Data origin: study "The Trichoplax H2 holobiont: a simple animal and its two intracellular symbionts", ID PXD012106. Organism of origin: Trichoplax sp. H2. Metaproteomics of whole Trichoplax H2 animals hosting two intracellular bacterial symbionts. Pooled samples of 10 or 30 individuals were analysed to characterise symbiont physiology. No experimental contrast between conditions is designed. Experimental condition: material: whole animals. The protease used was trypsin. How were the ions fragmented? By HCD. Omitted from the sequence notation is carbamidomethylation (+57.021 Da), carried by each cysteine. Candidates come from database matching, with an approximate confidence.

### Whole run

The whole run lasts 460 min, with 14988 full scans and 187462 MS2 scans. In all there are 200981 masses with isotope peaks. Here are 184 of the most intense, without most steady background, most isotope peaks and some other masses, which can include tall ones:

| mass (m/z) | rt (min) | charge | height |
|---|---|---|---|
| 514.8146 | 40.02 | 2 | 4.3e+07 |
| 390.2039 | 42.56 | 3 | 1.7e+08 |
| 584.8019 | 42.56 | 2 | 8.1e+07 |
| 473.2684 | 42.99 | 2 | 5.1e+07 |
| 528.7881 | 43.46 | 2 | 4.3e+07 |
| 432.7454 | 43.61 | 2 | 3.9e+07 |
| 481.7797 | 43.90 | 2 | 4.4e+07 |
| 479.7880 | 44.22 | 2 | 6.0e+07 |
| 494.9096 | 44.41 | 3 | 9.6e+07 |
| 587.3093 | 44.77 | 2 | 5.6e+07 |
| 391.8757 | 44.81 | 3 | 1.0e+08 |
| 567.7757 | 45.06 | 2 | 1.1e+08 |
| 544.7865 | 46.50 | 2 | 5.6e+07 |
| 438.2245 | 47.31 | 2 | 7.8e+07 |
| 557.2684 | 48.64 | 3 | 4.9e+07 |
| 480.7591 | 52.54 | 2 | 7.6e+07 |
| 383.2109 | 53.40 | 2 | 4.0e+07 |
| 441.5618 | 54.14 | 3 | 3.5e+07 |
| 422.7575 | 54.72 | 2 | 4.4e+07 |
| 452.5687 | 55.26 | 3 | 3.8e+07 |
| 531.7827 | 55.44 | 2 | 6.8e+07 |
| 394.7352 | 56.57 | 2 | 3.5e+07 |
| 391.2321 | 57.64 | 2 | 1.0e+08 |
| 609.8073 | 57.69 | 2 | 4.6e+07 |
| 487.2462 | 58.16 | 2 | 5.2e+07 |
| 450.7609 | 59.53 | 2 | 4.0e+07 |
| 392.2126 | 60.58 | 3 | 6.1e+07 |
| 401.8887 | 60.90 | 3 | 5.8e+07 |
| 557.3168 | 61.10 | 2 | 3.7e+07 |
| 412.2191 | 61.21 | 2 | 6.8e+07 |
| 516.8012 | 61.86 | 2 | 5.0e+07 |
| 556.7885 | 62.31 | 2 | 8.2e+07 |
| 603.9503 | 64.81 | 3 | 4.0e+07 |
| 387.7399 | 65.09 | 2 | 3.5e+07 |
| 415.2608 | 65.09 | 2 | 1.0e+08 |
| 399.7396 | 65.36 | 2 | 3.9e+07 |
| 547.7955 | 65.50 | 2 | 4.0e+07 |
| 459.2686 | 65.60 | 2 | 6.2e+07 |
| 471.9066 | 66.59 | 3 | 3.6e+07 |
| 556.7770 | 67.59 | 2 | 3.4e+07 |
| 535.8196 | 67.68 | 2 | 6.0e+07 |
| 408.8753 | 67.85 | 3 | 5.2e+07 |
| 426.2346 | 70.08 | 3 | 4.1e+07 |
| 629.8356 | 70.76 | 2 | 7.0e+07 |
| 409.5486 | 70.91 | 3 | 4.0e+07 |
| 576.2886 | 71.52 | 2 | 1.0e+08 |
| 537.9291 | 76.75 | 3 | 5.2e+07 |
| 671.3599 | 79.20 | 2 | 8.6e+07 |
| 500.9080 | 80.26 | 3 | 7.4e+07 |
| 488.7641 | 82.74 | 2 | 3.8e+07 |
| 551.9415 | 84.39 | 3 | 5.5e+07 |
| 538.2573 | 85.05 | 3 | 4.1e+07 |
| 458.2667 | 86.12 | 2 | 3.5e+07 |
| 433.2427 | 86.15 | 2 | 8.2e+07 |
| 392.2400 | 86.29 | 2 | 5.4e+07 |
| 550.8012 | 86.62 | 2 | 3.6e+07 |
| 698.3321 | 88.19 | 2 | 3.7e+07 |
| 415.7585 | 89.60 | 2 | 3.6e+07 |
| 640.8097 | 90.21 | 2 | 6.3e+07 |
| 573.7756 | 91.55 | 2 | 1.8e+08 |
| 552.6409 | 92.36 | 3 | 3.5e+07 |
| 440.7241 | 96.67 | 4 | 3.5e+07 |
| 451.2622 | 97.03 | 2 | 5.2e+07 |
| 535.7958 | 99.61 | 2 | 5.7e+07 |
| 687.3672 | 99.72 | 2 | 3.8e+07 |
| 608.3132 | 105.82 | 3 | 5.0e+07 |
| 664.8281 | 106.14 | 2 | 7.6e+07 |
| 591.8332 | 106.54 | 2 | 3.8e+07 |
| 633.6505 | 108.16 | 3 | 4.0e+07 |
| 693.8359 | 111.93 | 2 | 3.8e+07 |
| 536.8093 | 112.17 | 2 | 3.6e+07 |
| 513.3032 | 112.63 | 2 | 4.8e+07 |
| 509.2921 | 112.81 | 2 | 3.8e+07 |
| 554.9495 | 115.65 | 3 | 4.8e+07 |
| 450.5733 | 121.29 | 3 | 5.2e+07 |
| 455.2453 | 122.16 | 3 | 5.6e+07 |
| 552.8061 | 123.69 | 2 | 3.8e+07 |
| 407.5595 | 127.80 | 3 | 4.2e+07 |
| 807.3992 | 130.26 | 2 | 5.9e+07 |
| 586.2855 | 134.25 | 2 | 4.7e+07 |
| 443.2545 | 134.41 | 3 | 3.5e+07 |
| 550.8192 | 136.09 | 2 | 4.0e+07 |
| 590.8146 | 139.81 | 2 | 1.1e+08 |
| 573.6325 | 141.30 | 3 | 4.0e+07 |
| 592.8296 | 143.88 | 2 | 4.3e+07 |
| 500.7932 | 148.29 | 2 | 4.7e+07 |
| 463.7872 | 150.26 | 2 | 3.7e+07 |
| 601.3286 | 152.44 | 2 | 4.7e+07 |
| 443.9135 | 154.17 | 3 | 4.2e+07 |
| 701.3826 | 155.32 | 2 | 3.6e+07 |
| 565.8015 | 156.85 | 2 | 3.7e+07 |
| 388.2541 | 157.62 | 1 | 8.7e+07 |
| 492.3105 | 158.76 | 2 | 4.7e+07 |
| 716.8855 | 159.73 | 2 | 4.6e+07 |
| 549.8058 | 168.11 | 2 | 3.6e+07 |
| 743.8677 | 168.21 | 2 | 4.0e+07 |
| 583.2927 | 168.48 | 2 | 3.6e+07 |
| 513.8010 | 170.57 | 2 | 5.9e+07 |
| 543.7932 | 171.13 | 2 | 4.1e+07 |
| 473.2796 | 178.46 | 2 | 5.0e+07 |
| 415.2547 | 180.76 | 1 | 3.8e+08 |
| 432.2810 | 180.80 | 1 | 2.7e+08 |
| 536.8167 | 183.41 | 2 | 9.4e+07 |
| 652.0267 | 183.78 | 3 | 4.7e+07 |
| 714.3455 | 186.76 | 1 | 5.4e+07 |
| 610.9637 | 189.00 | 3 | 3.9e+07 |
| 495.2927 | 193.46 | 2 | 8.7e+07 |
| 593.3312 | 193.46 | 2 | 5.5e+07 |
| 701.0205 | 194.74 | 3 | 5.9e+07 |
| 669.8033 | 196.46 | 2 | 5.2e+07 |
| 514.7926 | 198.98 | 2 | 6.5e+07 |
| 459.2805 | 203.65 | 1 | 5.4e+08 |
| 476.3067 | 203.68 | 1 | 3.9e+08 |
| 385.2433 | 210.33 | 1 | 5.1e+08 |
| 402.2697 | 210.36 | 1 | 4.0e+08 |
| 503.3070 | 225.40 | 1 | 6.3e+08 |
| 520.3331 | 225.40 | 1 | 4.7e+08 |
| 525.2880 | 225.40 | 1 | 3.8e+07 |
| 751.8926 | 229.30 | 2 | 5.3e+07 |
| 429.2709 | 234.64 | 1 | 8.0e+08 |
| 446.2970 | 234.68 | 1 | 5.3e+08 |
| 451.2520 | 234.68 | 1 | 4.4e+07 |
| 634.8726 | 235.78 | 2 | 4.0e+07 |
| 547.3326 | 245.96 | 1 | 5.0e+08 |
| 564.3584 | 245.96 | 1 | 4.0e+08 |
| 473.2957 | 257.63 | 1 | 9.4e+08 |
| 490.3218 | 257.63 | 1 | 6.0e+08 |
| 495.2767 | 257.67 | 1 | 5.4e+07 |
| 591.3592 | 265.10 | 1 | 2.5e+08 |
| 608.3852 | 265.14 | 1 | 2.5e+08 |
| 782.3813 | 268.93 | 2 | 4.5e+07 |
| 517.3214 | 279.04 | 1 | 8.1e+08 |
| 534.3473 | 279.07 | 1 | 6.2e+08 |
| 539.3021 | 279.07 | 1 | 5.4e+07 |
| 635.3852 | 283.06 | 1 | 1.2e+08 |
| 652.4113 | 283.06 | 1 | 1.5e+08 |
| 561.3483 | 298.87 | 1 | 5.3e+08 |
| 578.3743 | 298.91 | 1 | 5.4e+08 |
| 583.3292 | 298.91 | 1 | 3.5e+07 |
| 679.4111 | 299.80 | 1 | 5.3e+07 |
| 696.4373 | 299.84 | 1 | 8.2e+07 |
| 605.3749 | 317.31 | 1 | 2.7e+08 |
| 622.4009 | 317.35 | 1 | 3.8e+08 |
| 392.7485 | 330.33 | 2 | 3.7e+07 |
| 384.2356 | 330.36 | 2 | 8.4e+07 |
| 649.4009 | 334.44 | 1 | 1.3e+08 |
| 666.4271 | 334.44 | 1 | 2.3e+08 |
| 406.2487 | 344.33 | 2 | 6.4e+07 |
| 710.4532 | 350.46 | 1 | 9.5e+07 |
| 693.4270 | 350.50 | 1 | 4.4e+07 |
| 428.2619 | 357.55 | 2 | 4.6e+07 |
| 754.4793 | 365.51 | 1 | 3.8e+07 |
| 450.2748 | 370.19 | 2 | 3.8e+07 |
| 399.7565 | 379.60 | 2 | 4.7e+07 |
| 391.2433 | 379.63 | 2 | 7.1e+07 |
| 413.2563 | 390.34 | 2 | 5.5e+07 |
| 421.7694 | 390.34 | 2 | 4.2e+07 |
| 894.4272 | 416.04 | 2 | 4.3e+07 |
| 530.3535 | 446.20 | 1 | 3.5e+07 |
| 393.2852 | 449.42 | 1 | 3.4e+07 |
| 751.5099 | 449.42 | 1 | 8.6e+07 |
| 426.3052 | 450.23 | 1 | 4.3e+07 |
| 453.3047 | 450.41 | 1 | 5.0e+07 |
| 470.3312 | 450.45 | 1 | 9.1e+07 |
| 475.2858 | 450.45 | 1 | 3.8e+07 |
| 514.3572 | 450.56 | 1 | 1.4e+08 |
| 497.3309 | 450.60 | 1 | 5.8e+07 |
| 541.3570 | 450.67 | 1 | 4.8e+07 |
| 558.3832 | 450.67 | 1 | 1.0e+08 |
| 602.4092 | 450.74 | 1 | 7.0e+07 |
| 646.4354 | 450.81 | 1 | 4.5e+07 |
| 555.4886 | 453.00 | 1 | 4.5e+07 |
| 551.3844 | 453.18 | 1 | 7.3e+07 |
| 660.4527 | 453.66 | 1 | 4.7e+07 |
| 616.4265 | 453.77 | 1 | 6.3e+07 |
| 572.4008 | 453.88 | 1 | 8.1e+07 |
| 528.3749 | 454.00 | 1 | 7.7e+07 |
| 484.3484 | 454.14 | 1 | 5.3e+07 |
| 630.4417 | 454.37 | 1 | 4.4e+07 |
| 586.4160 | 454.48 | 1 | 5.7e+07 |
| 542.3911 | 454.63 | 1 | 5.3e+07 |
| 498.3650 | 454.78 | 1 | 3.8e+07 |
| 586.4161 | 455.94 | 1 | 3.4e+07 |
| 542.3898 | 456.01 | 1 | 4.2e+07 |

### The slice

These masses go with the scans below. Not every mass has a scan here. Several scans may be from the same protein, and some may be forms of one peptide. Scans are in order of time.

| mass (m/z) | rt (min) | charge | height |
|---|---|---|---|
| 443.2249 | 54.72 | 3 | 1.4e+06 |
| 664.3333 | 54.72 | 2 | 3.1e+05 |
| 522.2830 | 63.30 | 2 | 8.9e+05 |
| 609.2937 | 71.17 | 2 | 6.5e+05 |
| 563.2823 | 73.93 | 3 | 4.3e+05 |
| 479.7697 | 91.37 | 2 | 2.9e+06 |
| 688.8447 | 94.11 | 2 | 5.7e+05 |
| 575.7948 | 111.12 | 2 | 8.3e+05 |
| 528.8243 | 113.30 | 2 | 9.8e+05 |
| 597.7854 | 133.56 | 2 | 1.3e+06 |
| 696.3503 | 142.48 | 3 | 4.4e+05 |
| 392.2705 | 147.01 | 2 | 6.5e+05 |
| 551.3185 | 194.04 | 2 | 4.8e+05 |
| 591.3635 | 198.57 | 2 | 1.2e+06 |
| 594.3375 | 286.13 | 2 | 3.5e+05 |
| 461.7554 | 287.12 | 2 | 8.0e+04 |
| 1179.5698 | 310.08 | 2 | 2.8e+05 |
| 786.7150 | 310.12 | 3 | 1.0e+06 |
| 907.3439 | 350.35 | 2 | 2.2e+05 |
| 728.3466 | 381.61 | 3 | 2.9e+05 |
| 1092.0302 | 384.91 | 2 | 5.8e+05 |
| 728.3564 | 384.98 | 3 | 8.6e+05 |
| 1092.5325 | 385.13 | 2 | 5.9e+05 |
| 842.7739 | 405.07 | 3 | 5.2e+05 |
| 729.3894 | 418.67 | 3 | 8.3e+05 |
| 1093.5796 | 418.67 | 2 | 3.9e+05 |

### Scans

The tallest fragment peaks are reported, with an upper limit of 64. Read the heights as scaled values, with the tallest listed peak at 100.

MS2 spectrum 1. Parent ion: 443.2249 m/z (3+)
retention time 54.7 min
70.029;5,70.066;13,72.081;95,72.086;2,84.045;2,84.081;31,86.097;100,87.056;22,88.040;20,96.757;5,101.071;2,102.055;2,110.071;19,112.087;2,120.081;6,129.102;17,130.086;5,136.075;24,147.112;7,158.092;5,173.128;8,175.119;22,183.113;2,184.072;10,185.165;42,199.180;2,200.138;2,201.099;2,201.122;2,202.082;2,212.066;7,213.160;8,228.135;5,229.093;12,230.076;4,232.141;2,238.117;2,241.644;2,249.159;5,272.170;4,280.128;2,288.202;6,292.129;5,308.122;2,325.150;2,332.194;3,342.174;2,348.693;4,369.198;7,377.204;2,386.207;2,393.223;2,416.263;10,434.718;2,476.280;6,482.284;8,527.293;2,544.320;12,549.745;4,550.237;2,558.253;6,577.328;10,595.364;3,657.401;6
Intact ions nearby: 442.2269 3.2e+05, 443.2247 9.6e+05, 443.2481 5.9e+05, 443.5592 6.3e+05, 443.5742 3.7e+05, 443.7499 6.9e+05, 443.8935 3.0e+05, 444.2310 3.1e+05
Peak assignments: 175.119 y1 +R, 288.202 y2 +I, 476.280 y4 +TS, 577.328 y5 +T, 386.207 y7^2+ +GH, 558.253 y10^2+ +NDD, 213.160 b2 +VL, 158.092 y1-NH3, 348.693 y6-H2O^2+, 377.204 y7-H2O^2+, 434.718 y8-H2O^2+, 549.745 y10-NH3^2+, 185.165 a2, 173.128 int SI-CO, 183.113 int SI-H2O, 200.138 int LN-CO, 201.122 int SI, 202.082 int ND-CO, 228.135 int LN, 230.076 int ND, 72.081 imm V, 86.097 imm L/I, 87.056 imm N, 88.040 imm D, 110.071 imm H, 112.087 imm R-NH3
ID: VLNDDGHTTSIR, probability 99%
Protein: DnaJ homolog subfamily B member 13 (TRIADDRAFT_25148, B3RYC3, Trichoplax adhaerens)
Apparently also in the isolation window: NNLQQLR, 2+, precursor 443.25. Ions: 229.093 b2, 342.174 b3, 416.263 y3, 544.320 y4, 657.401 y5

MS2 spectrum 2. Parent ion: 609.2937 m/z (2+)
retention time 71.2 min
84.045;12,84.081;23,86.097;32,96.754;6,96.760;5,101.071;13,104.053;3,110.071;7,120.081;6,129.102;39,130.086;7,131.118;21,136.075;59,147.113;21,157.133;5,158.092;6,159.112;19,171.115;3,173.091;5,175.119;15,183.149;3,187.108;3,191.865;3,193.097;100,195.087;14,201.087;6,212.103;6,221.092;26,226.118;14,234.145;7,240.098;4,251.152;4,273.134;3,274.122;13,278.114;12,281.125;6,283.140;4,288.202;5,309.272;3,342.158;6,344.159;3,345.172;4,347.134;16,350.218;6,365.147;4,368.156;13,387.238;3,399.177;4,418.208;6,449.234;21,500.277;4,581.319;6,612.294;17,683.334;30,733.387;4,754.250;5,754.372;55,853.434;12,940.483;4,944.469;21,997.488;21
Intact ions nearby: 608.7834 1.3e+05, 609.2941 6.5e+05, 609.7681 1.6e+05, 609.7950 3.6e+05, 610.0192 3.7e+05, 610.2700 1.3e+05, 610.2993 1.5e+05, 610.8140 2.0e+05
Peak assignments: 147.113 y1 +K, 234.145 y2 +S, 449.234 y4 +SQ, 612.294 y5 +Y, 683.334 y6 +A, 754.372 y7 +A, 853.434 y8 +V, 940.483 y9 +S, 997.488 y10 +G, 221.092 b2 +GY, 278.114 b3 +G, 365.147 b4 +S, 129.102 y1-H2O, 130.086 y1-NH3, 345.172 y3-NH3, 347.134 b4-H2O, 193.097 a2, 159.112 int SV-CO, 187.108 int SV, 84.045 imm Q-NH3, 84.081 imm K-NH3, 101.071 imm Q, 136.075 imm Y
ID: GYGSVAAYSQSK, probability 99%
Protein: Retinol dehydrogenase 13 (TRIADDRAFT_37121, B3RKK3, Trichoplax adhaerens)

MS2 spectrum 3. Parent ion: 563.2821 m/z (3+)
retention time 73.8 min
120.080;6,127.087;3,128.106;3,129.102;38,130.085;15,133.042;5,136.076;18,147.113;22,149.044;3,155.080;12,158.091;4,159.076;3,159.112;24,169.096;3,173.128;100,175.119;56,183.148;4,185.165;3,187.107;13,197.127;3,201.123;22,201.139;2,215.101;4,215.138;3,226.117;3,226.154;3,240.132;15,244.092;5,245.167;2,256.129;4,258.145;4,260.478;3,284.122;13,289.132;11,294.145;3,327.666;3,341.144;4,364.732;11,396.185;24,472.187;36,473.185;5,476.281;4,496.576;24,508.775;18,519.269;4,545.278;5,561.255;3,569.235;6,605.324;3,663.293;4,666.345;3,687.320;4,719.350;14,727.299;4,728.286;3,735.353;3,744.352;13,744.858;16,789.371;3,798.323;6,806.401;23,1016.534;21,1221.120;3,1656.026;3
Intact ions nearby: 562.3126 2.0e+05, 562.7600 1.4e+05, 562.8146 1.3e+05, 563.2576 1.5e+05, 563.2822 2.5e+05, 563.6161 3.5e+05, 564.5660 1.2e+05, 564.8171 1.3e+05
Peak assignments: 147.113 y1 +K, 476.281 y4 +SNK, 605.324 y5 +E, 806.401 y7 +SN, 1016.534 y9 +PI, 508.775 y9^2+, 744.352 y14^2+, 496.576 y14^3+, 201.123 b2 +TV, 129.102 y1-H2O, 130.085 y1-NH3, 789.371 y7-NH3, 687.320 y13-NH3^2+, 735.353 y14-H2O^2+, 173.128 a2, 244.092 int GEG, 284.122 int PGE, 341.144 int PGEG, 472.187 int PGEGM, 569.235 int PGEGMP, 744.858 y14^2+ iso1
ID: TVPGEGMPISNESNKK, probability 90%
Protein: DnaJ homolog subfamily B member 13 (TRIADDRAFT_25148, B3RYC3, Trichoplax adhaerens)

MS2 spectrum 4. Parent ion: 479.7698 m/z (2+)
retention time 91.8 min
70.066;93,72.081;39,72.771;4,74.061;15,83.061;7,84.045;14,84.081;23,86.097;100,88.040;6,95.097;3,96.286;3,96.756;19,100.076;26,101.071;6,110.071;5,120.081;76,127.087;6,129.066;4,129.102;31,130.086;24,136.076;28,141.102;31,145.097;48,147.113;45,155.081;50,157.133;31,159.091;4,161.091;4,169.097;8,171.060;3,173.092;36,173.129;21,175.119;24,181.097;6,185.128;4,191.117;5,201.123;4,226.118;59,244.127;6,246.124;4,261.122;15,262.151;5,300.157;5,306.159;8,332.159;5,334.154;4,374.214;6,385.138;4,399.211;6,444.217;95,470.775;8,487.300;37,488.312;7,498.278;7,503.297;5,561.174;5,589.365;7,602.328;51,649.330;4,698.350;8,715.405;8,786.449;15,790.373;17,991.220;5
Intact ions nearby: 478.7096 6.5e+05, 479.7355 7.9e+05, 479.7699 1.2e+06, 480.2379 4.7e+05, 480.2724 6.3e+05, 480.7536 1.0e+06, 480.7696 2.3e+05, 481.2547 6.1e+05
Peak assignments: 175.119 y1 +R, 374.214 y3 +AQ, 487.300 y4 +L, 602.328 y5 +D, 715.405 y6 +I, 786.449 y7 +A, 173.092 b2 +AT, 244.127 b3 +A, 155.081 b2-H2O, 226.118 b3-H2O, 145.097 a2, 300.157 int AID, 74.061 imm T, 84.045 imm Q-NH3, 86.097 imm L/I, 88.040 imm D, 101.071 imm Q
ID: ATAIDLAQR, probability 99%
Protein: Retinol dehydrogenase 13 (TRIADDRAFT_37121, B3RKK3, Trichoplax adhaerens)

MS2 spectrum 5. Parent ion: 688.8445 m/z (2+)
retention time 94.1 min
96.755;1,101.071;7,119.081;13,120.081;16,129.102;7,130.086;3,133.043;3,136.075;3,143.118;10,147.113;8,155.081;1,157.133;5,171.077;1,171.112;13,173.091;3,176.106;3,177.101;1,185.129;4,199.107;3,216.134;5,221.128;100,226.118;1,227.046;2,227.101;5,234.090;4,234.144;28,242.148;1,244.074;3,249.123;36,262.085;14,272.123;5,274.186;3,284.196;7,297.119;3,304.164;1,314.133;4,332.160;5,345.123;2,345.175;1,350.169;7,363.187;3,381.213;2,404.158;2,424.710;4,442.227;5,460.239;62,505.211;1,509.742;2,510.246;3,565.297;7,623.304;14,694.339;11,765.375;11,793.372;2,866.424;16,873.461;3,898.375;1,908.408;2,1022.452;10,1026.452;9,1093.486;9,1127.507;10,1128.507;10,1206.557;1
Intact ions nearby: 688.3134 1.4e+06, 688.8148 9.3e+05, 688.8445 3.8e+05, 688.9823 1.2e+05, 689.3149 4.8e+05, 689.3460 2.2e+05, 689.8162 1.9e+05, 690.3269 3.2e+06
Peak assignments: 147.113 y1 +K, 381.213 y3 +SF, 565.297 y5 +PS, 908.408 y8 +DNN, 1022.452 y9 +N, 1093.486 y10 +A, 171.112 b2 +AV, 284.196 b3 +I, 129.102 y1-H2O, 130.086 y1-NH3, 143.118 a2, 120.081 imm F
ID: AVIANDNNPSSFK, probability 95%
Protein: tRNA (guanine(26)-N(2))-dimethyltransferase (TRIADDRAFT_53693, B3RPX0, Trichoplax adhaerens)

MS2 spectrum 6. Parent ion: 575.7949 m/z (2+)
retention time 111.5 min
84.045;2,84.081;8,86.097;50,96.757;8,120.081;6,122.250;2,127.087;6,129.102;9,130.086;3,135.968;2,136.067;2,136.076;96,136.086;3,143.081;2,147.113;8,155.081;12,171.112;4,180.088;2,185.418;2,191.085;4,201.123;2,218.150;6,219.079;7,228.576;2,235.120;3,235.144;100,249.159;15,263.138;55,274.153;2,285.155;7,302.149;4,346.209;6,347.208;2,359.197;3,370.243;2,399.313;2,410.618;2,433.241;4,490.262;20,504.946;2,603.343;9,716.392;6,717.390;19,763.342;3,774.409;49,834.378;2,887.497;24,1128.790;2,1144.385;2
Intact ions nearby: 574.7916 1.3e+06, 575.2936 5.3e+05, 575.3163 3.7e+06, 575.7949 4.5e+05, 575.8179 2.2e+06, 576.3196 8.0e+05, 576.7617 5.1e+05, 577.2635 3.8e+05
Peak assignments: 147.113 y1 +K, 218.150 y2 +A, 346.209 y3 +Q, 129.102 y1-H2O, 130.086 y1-NH3, 201.123 y2-NH3, 84.045 imm E-H2O, 84.081 imm K-NH3, 86.097 imm L/I
ID: M[Oxidation]TKIEEGQAK, probability 75%
Protein: tRNA (guanine(26)-N(2))-dimethyltransferase (TRIADDRAFT_53693, B3RPX0, Trichoplax adhaerens), if the peptide is right
Apparently also in the isolation window: VYIGNLGSGAAK, 2+, precursor 575.32. Ions: 263.138 b2, 433.241 y5, 490.262 y6, 603.343 y7, 717.390 b7, 774.409 y9, 887.497 y10

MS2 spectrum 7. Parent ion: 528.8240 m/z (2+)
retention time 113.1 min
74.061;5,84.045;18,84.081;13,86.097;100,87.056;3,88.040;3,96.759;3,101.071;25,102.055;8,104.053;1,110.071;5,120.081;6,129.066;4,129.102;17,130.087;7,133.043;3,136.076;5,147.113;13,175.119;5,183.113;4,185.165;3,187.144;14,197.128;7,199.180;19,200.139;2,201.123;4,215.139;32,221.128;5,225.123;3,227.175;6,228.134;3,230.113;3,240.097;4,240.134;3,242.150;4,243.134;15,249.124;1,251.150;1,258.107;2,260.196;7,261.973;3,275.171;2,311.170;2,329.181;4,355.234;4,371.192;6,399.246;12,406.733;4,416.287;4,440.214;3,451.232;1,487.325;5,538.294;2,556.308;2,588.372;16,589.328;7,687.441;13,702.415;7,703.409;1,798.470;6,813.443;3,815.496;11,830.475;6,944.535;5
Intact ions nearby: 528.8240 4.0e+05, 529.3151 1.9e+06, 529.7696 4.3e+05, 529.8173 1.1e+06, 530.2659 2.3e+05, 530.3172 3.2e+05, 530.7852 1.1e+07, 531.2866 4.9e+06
Peak assignments: 147.113 y1 +K, 589.328 y5, 702.415 y6 +I, 830.475 y7 +Q, 227.175 b2 +IL, 355.234 b3 +Q, 129.102 y1-H2O, 130.087 y1-NH3, 813.443 y7-NH3, 406.733 y7-H2O^2+, 199.180 a2, 74.061 imm T, 84.045 imm Q-NH3, 84.081 imm K-NH3, 86.097 imm L/I, 87.056 imm N, 101.071 imm Q
ID: ILQITQNVK, probability 95%
Protein: DnaJ homolog subfamily B member 13 (TRIADDRAFT_25148, B3RYC3, Trichoplax adhaerens)
Apparently also in the isolation window: IEQVTAGVIK, 2+, precursor 529.32. Ions: 243.134 b2, 260.196 y2, 371.192 b3, 416.287 y4, 487.325 y5, 588.372 y6, 687.441 y7, 815.496 y8, 944.535 y9

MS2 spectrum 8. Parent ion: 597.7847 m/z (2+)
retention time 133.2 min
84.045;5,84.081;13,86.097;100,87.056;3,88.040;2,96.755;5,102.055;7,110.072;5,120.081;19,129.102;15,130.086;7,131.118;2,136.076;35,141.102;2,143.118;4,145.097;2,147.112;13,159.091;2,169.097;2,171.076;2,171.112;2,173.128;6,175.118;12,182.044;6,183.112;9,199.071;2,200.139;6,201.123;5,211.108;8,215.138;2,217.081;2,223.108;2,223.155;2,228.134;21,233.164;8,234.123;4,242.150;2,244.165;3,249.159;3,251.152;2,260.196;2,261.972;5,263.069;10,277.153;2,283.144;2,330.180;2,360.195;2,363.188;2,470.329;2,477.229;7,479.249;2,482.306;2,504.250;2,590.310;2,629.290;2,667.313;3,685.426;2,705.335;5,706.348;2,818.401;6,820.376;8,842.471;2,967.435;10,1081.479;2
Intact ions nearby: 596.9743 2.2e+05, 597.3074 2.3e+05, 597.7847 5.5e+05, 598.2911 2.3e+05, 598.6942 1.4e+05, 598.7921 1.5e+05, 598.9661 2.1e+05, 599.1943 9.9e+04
Peak assignments: 147.112 y1 +K, 363.188 y3 +SE, 477.229 y4 +N, 590.310 y5 +I, 705.335 y6 +D, 967.435 y8 +FD, 1081.479 y9 +N, 228.134 b2 +IN, 129.102 y1-H2O, 130.086 y1-NH3, 211.108 b2-NH3, 200.139 a2, 199.071 int SE-H2O, 217.081 int SE, 84.045 imm E-H2O, 84.081 imm K-NH3, 86.097 imm L/I, 87.056 imm N, 88.040 imm D, 102.055 imm E, 120.081 imm F
ID: INFDDINSEK, probability 99%
Protein: Retinol dehydrogenase 13 (TRIADDRAFT_37121, B3RKK3, Trichoplax adhaerens)

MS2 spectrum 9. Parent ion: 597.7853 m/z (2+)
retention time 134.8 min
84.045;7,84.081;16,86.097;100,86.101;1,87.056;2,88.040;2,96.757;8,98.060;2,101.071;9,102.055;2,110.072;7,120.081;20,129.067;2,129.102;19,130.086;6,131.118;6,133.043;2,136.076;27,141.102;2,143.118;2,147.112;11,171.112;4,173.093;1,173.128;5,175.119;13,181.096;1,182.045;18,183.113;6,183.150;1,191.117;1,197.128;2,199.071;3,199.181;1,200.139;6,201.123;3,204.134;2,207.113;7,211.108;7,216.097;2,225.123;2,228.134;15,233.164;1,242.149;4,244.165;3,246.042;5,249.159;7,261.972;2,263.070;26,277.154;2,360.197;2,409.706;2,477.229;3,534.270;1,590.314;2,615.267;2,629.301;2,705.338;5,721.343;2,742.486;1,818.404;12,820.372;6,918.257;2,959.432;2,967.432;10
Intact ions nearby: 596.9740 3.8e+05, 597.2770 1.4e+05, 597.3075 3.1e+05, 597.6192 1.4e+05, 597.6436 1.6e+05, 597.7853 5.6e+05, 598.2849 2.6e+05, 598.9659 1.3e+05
Same precursor as scan 8, but 2 min later. The peaks in common include scan 8's b2, y1, y4, y5, y6 and y8.
Peak assignments: 147.112 y1 +K, 477.229 y4 +NSE, 590.314 y5 +I, 705.338 y6 +D, 820.372 y7 +D, 967.432 y8 +F, 228.134 b2 +IN, 129.102 y1-H2O, 130.086 y1-NH3, 211.108 b2-NH3, 200.139 a2, 84.045 imm E-H2O, 84.081 imm K-NH3, 86.097 imm L/I, 87.056 imm N, 88.040 imm D, 102.055 imm E, 120.081 imm F
ID: INFDDINSEK, probability 99%
Protein: Retinol dehydrogenase 13 (TRIADDRAFT_37121, B3RKK3, Trichoplax adhaerens)

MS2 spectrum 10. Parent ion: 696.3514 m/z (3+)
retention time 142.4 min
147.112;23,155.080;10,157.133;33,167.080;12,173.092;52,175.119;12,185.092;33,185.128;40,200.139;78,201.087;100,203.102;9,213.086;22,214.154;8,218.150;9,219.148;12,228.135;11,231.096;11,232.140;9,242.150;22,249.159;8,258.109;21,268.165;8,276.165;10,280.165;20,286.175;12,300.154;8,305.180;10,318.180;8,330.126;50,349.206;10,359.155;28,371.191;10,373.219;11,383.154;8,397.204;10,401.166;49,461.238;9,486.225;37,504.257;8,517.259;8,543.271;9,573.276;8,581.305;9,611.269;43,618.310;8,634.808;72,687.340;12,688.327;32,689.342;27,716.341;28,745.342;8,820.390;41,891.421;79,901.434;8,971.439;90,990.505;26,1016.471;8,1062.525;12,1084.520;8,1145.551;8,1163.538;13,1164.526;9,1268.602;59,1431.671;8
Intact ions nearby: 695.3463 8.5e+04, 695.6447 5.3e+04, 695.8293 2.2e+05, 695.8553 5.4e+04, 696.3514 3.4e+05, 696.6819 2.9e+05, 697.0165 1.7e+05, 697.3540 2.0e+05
Peak assignments: 147.112 y1 +K, 218.150 y2 +A, 305.180 y3 +S, 745.342 y7, 971.439 y9 +PE, 486.225 y9^2+, 1084.520 y10 +L, 1268.602 y12 +PS, 634.808 y12^2+, 1431.671 y13 +Y, 716.341 y13^2+, 901.434 y16^2+ +EQI, 185.128 b2 +IA, 286.175 b3 +T, 543.271 b5 +EQ, 200.139 y2-H2O, 268.165 b3-H2O, 397.204 b4-H2O, 157.133 a2, 359.155 int TEQ, 371.191 int EQI, 461.238 int IYPS
ID: IATEQIYPSLPEHSSESAK, probability 99%
Protein: Mitogen-activated protein kinase kinase kinase 19 (TRIADDRAFT_22456, B3RR97, Trichoplax adhaerens)
Apparently also in the isolation window: AEEAVAMAEEAAAK, 2+, precursor 695.83. Ions: 201.087 b2, 330.126 b3, 401.166 b4, 618.310 y6, 689.342 y7, 891.421 y9

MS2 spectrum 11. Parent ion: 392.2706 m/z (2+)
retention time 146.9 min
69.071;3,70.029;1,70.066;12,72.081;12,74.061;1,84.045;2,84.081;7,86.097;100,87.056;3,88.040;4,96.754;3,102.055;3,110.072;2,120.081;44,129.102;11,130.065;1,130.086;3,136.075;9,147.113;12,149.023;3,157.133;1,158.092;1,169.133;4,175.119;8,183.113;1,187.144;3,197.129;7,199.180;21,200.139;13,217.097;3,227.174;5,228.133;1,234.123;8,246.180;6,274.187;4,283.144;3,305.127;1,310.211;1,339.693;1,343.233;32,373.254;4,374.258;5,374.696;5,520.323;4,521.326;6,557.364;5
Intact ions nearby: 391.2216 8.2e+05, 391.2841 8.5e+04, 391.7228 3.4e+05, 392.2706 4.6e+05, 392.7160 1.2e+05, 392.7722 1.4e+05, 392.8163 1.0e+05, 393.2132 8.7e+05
Peak assignments: none made
ID: none found

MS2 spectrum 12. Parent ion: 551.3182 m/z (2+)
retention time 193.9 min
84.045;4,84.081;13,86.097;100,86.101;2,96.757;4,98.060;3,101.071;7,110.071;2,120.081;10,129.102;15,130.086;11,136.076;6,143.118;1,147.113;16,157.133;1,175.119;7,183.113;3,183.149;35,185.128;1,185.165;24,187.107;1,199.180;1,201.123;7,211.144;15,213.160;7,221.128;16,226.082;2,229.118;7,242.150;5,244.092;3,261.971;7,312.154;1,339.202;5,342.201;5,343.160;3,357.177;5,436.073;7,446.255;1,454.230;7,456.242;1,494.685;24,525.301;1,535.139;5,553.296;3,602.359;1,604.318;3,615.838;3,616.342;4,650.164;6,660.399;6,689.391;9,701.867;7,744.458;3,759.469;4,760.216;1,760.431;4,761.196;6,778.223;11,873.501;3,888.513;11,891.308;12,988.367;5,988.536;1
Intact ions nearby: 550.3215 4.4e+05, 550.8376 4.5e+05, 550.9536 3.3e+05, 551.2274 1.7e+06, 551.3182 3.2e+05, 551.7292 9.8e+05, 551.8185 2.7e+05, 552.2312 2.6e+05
Peak assignments: 175.119 y1 +R, 602.359 y5, 689.391 y6 +S, 760.431 y7 +A, 873.501 y8 +L, 988.536 y9 +D, 229.118 b2 +LD, 342.201 b3 +L, 201.123 a2, 84.045 imm Q-NH3, 86.097 imm L/I, 101.071 imm Q
ID: LDLASLQSVR, probability 99%
Protein: Retinol dehydrogenase 13 (TRIADDRAFT_37121, B3RKK3, Trichoplax adhaerens)

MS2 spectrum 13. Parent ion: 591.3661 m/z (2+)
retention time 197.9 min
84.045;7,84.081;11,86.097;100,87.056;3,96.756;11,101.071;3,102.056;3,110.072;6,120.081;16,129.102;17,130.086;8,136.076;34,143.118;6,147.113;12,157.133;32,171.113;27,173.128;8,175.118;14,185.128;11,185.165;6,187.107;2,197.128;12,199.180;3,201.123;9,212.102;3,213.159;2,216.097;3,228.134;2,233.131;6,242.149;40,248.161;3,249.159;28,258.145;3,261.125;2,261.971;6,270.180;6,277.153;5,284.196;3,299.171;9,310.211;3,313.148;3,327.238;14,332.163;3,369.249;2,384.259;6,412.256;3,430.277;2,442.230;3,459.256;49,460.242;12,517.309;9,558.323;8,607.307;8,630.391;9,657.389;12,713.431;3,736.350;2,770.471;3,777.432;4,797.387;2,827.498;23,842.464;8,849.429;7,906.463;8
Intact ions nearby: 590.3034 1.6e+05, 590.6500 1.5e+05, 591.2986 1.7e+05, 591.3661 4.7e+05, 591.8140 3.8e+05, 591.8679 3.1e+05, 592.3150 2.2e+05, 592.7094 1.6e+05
Peak assignments: 147.113 y1 +K, 248.161 y2 +T, 459.256 y4 +PN, 558.323 y5 +V, 657.389 y6 +V, 770.471 y7 +I, 827.498 y8 +G, 171.113 b2 +LG, 242.149 b3 +A, 412.256 b5 +IG, 129.102 y1-H2O, 130.086 y1-NH3, 442.230 y4-NH3, 143.118 a2, 384.259 a5, 185.165 int IV-CO, 197.128 int VP, 212.102 int PN, 213.159 int IV, 216.097 int NT, 270.180 int GIV, 284.196 int IGI, 299.171 int GAIG, 313.148 int PNT, 369.249 int GIVV, 84.081 imm K-NH3, 86.097 imm L/I, 87.056 imm N
ID: LGAIGIVVPNTK, probability 99%
Protein: Luciferin 4-monooxygenase (TRIADDRAFT_18552, B3RJ98, Trichoplax adhaerens)
Apparently also in the isolation window: ALM[Oxidation]LEFPTDK, 2+, precursor 590.80. Ions: 185.128 b2, 332.163 b3, 460.242 y4, 607.307 y5, 736.350 y6, 849.429 y7

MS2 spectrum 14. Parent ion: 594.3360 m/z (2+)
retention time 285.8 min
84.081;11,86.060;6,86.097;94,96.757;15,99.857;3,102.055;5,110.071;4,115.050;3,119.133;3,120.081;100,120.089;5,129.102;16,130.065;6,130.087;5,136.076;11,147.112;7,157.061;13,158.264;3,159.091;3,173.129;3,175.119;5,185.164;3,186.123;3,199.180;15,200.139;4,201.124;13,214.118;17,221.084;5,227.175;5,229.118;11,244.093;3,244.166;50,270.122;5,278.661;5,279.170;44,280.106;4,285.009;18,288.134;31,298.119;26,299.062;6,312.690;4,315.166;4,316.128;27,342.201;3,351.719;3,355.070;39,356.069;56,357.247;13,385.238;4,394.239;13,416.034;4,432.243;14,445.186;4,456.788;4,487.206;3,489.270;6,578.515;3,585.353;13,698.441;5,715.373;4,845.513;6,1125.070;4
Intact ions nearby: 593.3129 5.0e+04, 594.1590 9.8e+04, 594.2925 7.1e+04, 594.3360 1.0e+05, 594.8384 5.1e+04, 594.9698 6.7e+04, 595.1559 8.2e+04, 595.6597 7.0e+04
Peak assignments: 147.112 y1 +K, 244.166 y2 +P, 357.247 y3 +I, 585.353 y5 +DI, 698.441 y6 +L, 845.513 y7 +F, 115.050 b2 +GG, 214.118 b3 +V, 129.102 y1-H2O, 130.087 y1-NH3, 186.123 a3, 342.201 int LDI, 489.270 int VEFL, 84.081 imm K-NH3, 86.097 imm L/I, 102.055 imm E, 120.081 imm F
ID: GGVEFLDIIPK, probability 99%
Protein: Luciferin 4-monooxygenase (TRIADDRAFT_18552, B3RJ98, Trichoplax adhaerens)

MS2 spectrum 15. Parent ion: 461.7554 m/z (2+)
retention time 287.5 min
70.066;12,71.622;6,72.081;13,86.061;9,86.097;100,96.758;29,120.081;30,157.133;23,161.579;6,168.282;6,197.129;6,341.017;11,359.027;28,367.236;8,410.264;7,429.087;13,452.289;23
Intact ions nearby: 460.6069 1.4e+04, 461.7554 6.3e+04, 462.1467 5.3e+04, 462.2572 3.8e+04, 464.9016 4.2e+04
Peak assignments: none made
ID: unassigned

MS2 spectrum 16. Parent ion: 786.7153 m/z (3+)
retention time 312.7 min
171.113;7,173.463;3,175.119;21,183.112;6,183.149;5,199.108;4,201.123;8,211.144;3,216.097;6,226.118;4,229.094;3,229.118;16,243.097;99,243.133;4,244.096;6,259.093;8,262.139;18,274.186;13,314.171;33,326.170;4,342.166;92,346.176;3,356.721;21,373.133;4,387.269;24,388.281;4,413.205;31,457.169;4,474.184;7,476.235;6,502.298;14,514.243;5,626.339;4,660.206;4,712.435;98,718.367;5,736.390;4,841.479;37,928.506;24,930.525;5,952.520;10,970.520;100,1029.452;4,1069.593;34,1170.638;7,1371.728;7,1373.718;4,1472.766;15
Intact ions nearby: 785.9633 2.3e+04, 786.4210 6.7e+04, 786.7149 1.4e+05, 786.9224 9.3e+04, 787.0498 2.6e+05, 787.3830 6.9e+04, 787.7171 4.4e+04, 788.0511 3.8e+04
Peak assignments: 175.119 y1 +R, 274.186 y2 +V, 387.269 y3 +L, 502.298 y4 +D, 712.435 y6 +PL, 356.721 y6^2+, 841.479 y7 +E, 970.520 y8 +E, 1069.593 y9 +V, 1170.638 y10 +T, 1371.728 y12 +SN, 1472.766 y13 +T, 243.097 b2 +[Acetyl]-AE, 342.166 b3 +V, 413.205 b4 +A, 514.243 b5 +T, 952.520 y8-H2O, 314.171 a3, 171.113 int VA, 183.112 int TV-H2O, 183.149 int PL-CO, 201.123 int TV, 211.144 int PL, 216.097 int TN, 229.118 int EV, 259.093 int EE, 326.170 int PLD, 373.133 int NEE, 474.184 int TNEE
ID: [Acetyl]-AEVATNEETSNTVEEPLDLVR, probability 99%
Protein: U6 snRNA-associated Sm-like protein LSm3 (LSM3, B3RUU9, Trichoplax adhaerens)

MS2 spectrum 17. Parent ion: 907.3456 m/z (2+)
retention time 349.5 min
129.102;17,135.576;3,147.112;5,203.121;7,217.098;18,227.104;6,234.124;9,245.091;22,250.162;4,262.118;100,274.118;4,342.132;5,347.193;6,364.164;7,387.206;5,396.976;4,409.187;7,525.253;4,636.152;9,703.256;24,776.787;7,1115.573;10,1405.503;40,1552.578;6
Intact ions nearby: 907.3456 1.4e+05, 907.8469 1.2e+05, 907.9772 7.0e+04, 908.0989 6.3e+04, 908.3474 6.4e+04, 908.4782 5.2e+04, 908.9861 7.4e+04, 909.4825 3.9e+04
Peak assignments: none made
ID: unassigned

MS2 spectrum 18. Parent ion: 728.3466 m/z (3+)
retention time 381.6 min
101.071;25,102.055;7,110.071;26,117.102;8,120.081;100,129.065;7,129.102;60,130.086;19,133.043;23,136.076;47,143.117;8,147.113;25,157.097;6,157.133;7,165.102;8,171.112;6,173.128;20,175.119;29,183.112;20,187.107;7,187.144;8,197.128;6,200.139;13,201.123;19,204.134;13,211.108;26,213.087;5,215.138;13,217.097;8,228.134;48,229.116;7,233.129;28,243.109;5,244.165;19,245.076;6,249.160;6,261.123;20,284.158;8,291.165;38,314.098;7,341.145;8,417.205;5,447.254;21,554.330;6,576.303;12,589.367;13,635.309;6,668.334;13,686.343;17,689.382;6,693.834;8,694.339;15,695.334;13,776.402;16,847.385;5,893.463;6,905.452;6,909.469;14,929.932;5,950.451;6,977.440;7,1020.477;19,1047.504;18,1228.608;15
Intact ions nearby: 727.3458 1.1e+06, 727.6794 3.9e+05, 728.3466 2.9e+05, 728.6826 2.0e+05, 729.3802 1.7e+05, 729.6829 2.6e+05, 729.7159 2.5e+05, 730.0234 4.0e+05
Peak assignments: 147.113 y1 +K, 204.134 y2 +G, 291.165 y3 +S, 447.254 y5 +GV, 576.303 y6 +E, 689.382 y7 +L, 776.402 y8 +S, 905.452 y9 +E, 1020.477 y10 +D, 686.343 b7, 129.102 y1-H2O, 130.086 y1-NH3, 187.107 y2-NH3, 668.334 b7-H2O, 101.071 a1, 102.055 imm E, 120.081 imm F, 133.043 imm C(cam)
ID: QGAQTSIFCAVDESLEGVSGK, probability 99%
Protein: Retinol dehydrogenase 13 (TRIADDRAFT_37121, B3RKK3, Trichoplax adhaerens)

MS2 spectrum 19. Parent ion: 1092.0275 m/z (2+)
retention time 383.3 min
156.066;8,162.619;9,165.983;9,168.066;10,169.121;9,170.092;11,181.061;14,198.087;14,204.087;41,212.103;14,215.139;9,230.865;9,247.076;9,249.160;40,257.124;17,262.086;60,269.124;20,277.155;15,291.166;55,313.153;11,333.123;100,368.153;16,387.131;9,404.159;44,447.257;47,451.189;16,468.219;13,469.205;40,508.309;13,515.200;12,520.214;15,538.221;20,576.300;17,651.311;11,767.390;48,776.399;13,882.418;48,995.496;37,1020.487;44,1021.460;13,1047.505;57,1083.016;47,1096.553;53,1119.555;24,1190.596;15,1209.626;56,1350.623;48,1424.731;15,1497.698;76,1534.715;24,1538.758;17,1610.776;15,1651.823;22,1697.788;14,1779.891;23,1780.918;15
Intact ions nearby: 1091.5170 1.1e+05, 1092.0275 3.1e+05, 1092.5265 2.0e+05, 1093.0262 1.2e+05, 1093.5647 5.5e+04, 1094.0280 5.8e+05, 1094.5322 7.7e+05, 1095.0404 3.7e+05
The same neutral mass as scan 18, in a different charge state, but 2 min later. Recurring here: scan 18's y3, y5, y6 and y10.
Peak assignments: 291.166 y3 +SGK, 447.257 y5 +GV, 576.300 y6 +E, 1020.487 y10, 1119.555 y11 +V, 1190.596 y12 +A, 1350.623 y13 +C, 1497.698 y14 +F, 1610.776 y15 +I, 257.124 b3 +QGA, 368.153 b4-NH3, 468.219 b5-H2O, 469.205 b5-NH3, 1083.016 parent-H2O^2+
ID: QGAQTSIFCAVDESLEGVSGK, probability 90%
Protein: Retinol dehydrogenase 13 (TRIADDRAFT_37121, B3RKK3, Trichoplax adhaerens)

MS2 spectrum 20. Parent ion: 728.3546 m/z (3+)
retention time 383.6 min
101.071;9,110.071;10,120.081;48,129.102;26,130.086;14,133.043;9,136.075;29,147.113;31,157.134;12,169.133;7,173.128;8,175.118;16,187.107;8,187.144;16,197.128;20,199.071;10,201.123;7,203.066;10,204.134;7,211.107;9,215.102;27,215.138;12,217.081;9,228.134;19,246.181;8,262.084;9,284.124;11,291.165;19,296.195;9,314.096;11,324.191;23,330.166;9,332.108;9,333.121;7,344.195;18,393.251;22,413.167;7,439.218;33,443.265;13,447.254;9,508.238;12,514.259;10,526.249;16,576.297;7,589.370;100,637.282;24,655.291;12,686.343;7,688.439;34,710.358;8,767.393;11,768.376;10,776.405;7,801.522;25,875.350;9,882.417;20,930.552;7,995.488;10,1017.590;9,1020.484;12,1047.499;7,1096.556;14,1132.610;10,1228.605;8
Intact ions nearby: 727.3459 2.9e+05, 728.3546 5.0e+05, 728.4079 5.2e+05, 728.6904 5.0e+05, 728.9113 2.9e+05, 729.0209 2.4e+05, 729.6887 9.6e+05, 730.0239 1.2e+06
The same neutral mass as scan 19, in a different charge state and at about the same time. The peaks in common include that scan's y3, y5, y6 and y10.
Peak assignments: 147.113 y1 +K, 204.134 y2 +G, 291.165 y3 +S, 447.254 y5 +GV, 576.297 y6 +E, 776.405 y8 +SL, 1020.484 y10 +DE, 686.343 b7, 129.102 y1-H2O, 130.086 y1-NH3, 187.107 y2-NH3, 101.071 a1, 120.081 imm F, 133.043 imm C(cam)
ID: QGAQTSIFCAVDESLEGVSGK, probability 90%
Protein: Retinol dehydrogenase 13 (TRIADDRAFT_37121, B3RKK3, Trichoplax adhaerens)

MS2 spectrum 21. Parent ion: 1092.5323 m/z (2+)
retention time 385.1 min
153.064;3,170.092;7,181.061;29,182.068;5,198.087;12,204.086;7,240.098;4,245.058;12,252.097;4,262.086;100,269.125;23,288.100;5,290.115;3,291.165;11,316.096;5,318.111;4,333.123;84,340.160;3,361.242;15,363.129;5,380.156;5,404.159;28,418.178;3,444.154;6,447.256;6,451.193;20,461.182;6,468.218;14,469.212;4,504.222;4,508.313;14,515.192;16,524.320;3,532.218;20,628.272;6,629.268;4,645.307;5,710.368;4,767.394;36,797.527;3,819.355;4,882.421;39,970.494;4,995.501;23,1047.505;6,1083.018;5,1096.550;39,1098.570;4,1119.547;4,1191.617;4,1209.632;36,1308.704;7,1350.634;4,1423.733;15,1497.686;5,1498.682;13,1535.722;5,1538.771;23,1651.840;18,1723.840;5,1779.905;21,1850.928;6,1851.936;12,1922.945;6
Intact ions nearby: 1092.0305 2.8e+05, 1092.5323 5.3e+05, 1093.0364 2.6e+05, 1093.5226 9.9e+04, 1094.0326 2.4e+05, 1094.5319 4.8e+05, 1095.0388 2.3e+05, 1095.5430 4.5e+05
Peak assignments: 291.165 y3 +SGK, 447.256 y5 +GV, 1119.547 y11, 1497.686 y14 +FCA, 240.098 b3-NH3, 468.218 b5-H2O, 1083.018 parent-H2O^2+, 1498.682 y14 iso1
ID: QGAQTSIFCAVDESLEGVSGK isolated at M+1, probability 55% / NFPFYRENKQGWQNSIR, probability 15%
Another sequence also explains some of the peaks.
Protein: Retinol dehydrogenase 13 (TRIADDRAFT_37121, B3RKK3, Trichoplax adhaerens), if the peptide is right

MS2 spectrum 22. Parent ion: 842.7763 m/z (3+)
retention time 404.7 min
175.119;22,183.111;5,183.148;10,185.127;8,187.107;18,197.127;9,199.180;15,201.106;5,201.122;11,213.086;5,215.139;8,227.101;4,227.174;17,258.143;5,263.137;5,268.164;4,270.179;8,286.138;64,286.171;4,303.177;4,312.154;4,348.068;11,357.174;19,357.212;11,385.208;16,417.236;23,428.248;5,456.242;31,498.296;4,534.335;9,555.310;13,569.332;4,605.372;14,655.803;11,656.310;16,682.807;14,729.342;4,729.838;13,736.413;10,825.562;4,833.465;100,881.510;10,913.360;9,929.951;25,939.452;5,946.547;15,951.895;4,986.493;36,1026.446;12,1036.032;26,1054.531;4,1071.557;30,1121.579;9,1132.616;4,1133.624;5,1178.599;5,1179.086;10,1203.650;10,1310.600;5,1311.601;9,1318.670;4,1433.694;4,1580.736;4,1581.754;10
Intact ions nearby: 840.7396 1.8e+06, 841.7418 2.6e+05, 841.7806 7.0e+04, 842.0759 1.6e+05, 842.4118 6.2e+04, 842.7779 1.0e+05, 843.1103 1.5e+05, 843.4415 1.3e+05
Peak assignments: 175.119 y1 +R, 534.335 y4 +FIV, 605.372 y5 +A, 736.413 y6 +M, 833.465 y7 +P, 417.236 y7^2+, 946.547 y8 +L, 1132.616 y10 +GE, 1203.650 y11 +A, 1318.670 y12 +D, 1433.694 y13 +D, 929.951 y17^2+, 986.493 y18^2+ +I, 1036.032 y19^2+ +V, 1071.557 y20^2+ +A, 1178.599 y22^2+ +DV, 286.138 b3 +VAD, 385.208 b4 +V, 456.242 b5 +A, 555.310 b6 +V, 881.510 b9 +IGR, 1580.736 b16, 258.143 a3, 357.212 a4, 428.248 a5, 213.086 int PD, 270.179 int VAV, 357.174 int ADVA, 1133.624 y10 iso1
ID: VADVAVIGRPDDDAGELPMAFIVR, probability 99%
Protein: Luciferin 4-monooxygenase (TRIADDRAFT_18552, B3RJ98, Trichoplax adhaerens)

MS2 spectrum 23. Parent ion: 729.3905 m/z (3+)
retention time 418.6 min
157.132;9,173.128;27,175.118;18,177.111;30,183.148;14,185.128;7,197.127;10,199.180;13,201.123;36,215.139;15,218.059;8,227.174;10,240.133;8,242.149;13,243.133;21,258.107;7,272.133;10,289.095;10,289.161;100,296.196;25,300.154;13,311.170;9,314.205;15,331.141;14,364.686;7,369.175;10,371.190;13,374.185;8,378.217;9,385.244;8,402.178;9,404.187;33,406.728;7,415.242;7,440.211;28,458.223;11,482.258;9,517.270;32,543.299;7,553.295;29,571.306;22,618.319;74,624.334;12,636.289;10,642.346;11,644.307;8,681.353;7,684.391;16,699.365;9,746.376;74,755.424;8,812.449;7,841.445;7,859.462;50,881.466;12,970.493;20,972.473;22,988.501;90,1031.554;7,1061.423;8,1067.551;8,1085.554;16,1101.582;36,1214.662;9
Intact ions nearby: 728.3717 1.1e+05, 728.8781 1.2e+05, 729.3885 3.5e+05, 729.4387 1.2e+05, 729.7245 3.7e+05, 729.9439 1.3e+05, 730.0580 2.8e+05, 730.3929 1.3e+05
Peak assignments: 175.118 y1 +R, 289.161 y2 +N, 404.187 y3 +D, 517.270 y4 +L, 618.319 y5 +T, 746.376 y6 +Q, 859.462 y7 +I, 988.501 y8 +E, 1101.582 y9 +I, 1214.662 y10 +L, 201.123 b2 +IS, 314.205 b3 +L, 385.244 b4 +A, 571.306 b6 +DA, 684.391 b7 +L, 755.424 b8 +A, 812.449 b9 +G, 972.473 b10 +C, 1085.554 b11 +L, 272.133 y2-NH3, 364.686 y6-H2O^2+, 841.445 y7-H2O, 970.493 y8-H2O, 296.196 b3-H2O, 482.258 b5-H2O, 553.295 b6-H2O, 1067.551 b11-H2O, 173.128 a2, 157.132 int LA-CO, 185.128 int LA, 197.127 int TL-H2O, 199.180 int LI-CO, 215.139 int TL, 218.059 int GC, 227.174 int LI, 242.149 int IQ, 243.133 int IE, 258.107 int ADA, 289.095 int AGC, 300.154 int LAD, 331.141 int GCL, 371.190 int EIQ, 402.178 int LAGC, 458.223 int QTLD
ID: ISLADALAGCLIEIQTLDNR, probability 99%
Protein: DnaJ homolog subfamily B member 13 (TRIADDRAFT_25148, B3RYC3, Trichoplax adhaerens)

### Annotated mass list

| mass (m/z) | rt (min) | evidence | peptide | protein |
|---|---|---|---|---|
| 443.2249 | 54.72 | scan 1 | VLNDDGHTTSIR | DnaJ homolog subfamily B member 13 (B3RYC3) |
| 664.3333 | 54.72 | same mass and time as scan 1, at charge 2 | VLNDDGHTTSIR | DnaJ homolog subfamily B member 13 (B3RYC3) |
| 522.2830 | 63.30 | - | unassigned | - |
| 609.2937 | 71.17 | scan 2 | GYGSVAAYSQSK | Retinol dehydrogenase 13 (B3RKK3) |
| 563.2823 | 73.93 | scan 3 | TVPGEGMPISNESNKK | DnaJ homolog subfamily B member 13 (B3RYC3) |
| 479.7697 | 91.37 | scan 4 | ATAIDLAQR | Retinol dehydrogenase 13 (B3RKK3) |
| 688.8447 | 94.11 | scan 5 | AVIANDNNPSSFK | tRNA (guanine(26)-N(2))-dimethyltransferase (B3RPX0) |
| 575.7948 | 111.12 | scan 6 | M[Oxidation]TKIEEGQAK (uncertain) | tRNA (guanine(26)-N(2))-dimethyltransferase (B3RPX0), if the peptide is right |
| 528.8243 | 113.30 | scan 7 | ILQITQNVK | DnaJ homolog subfamily B member 13 (B3RYC3) |
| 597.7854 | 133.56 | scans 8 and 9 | INFDDINSEK | Retinol dehydrogenase 13 (B3RKK3) |
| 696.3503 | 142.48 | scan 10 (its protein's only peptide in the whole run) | IATEQIYPSLPEHSSESAK | Mitogen-activated protein kinase kinase kinase 19 (B3RR97) (rests on one peptide) |
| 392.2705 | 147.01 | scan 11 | unassigned | - |
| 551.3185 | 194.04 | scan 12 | LDLASLQSVR | Retinol dehydrogenase 13 (B3RKK3) |
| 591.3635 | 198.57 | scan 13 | LGAIGIVVPNTK | Luciferin 4-monooxygenase (B3RJ98) |
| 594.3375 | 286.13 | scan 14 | GGVEFLDIIPK | Luciferin 4-monooxygenase (B3RJ98) |
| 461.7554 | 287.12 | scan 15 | unassigned | - |
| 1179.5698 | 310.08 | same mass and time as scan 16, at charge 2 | [Acetyl]-AEVATNEETSNTVEEPLDLVR | LSM3 |
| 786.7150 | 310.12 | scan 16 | [Acetyl]-AEVATNEETSNTVEEPLDLVR | LSM3 |
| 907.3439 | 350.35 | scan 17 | unassigned | - |
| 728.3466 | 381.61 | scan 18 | QGAQTSIFCAVDESLEGVSGK | Retinol dehydrogenase 13 (B3RKK3) |
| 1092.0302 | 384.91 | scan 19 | QGAQTSIFCAVDESLEGVSGK | Retinol dehydrogenase 13 (B3RKK3) |
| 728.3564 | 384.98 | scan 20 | QGAQTSIFCAVDESLEGVSGK | Retinol dehydrogenase 13 (B3RKK3) |
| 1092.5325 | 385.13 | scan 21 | QGAQTSIFCAVDESLEGVSGK isolated at M+1 (uncertain) | Retinol dehydrogenase 13 (B3RKK3), if the peptide is right |
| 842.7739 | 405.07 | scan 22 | VADVAVIGRPDDDAGELPMAFIVR | Luciferin 4-monooxygenase (B3RJ98) |
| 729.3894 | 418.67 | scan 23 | ISLADALAGCLIEIQTLDNR | DnaJ homolog subfamily B member 13 (B3RYC3) |
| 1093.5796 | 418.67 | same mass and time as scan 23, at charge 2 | ISLADALAGCLIEIQTLDNR | DnaJ homolog subfamily B member 13 (B3RYC3) |

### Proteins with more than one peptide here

- Scans 1, 3, 7 and 23: 4 peptides of DnaJ homolog subfamily B member 13 (TRIADDRAFT_25148, B3RYC3, Trichoplax adhaerens). These scans cover residues 8-16, 164-175, 235-254 and 271-286 of its 314 residues.
- Scans 2, 4, 8, 9, 12, 18, 19 and 20: 5 peptides of Retinol dehydrogenase 13 (TRIADDRAFT_37121, B3RKK3, Trichoplax adhaerens). These scans cover residues 53-61, 96-105, 182-203 and 265-285 of its 323 residues. Scan 21 may belong here too.
- Scans 13, 14 and 22: 3 peptides of Luciferin 4-monooxygenase (TRIADDRAFT_18552, B3RJ98, Trichoplax adhaerens). These scans cover residues 349-360, 454-477 and 502-512 of its 537 residues.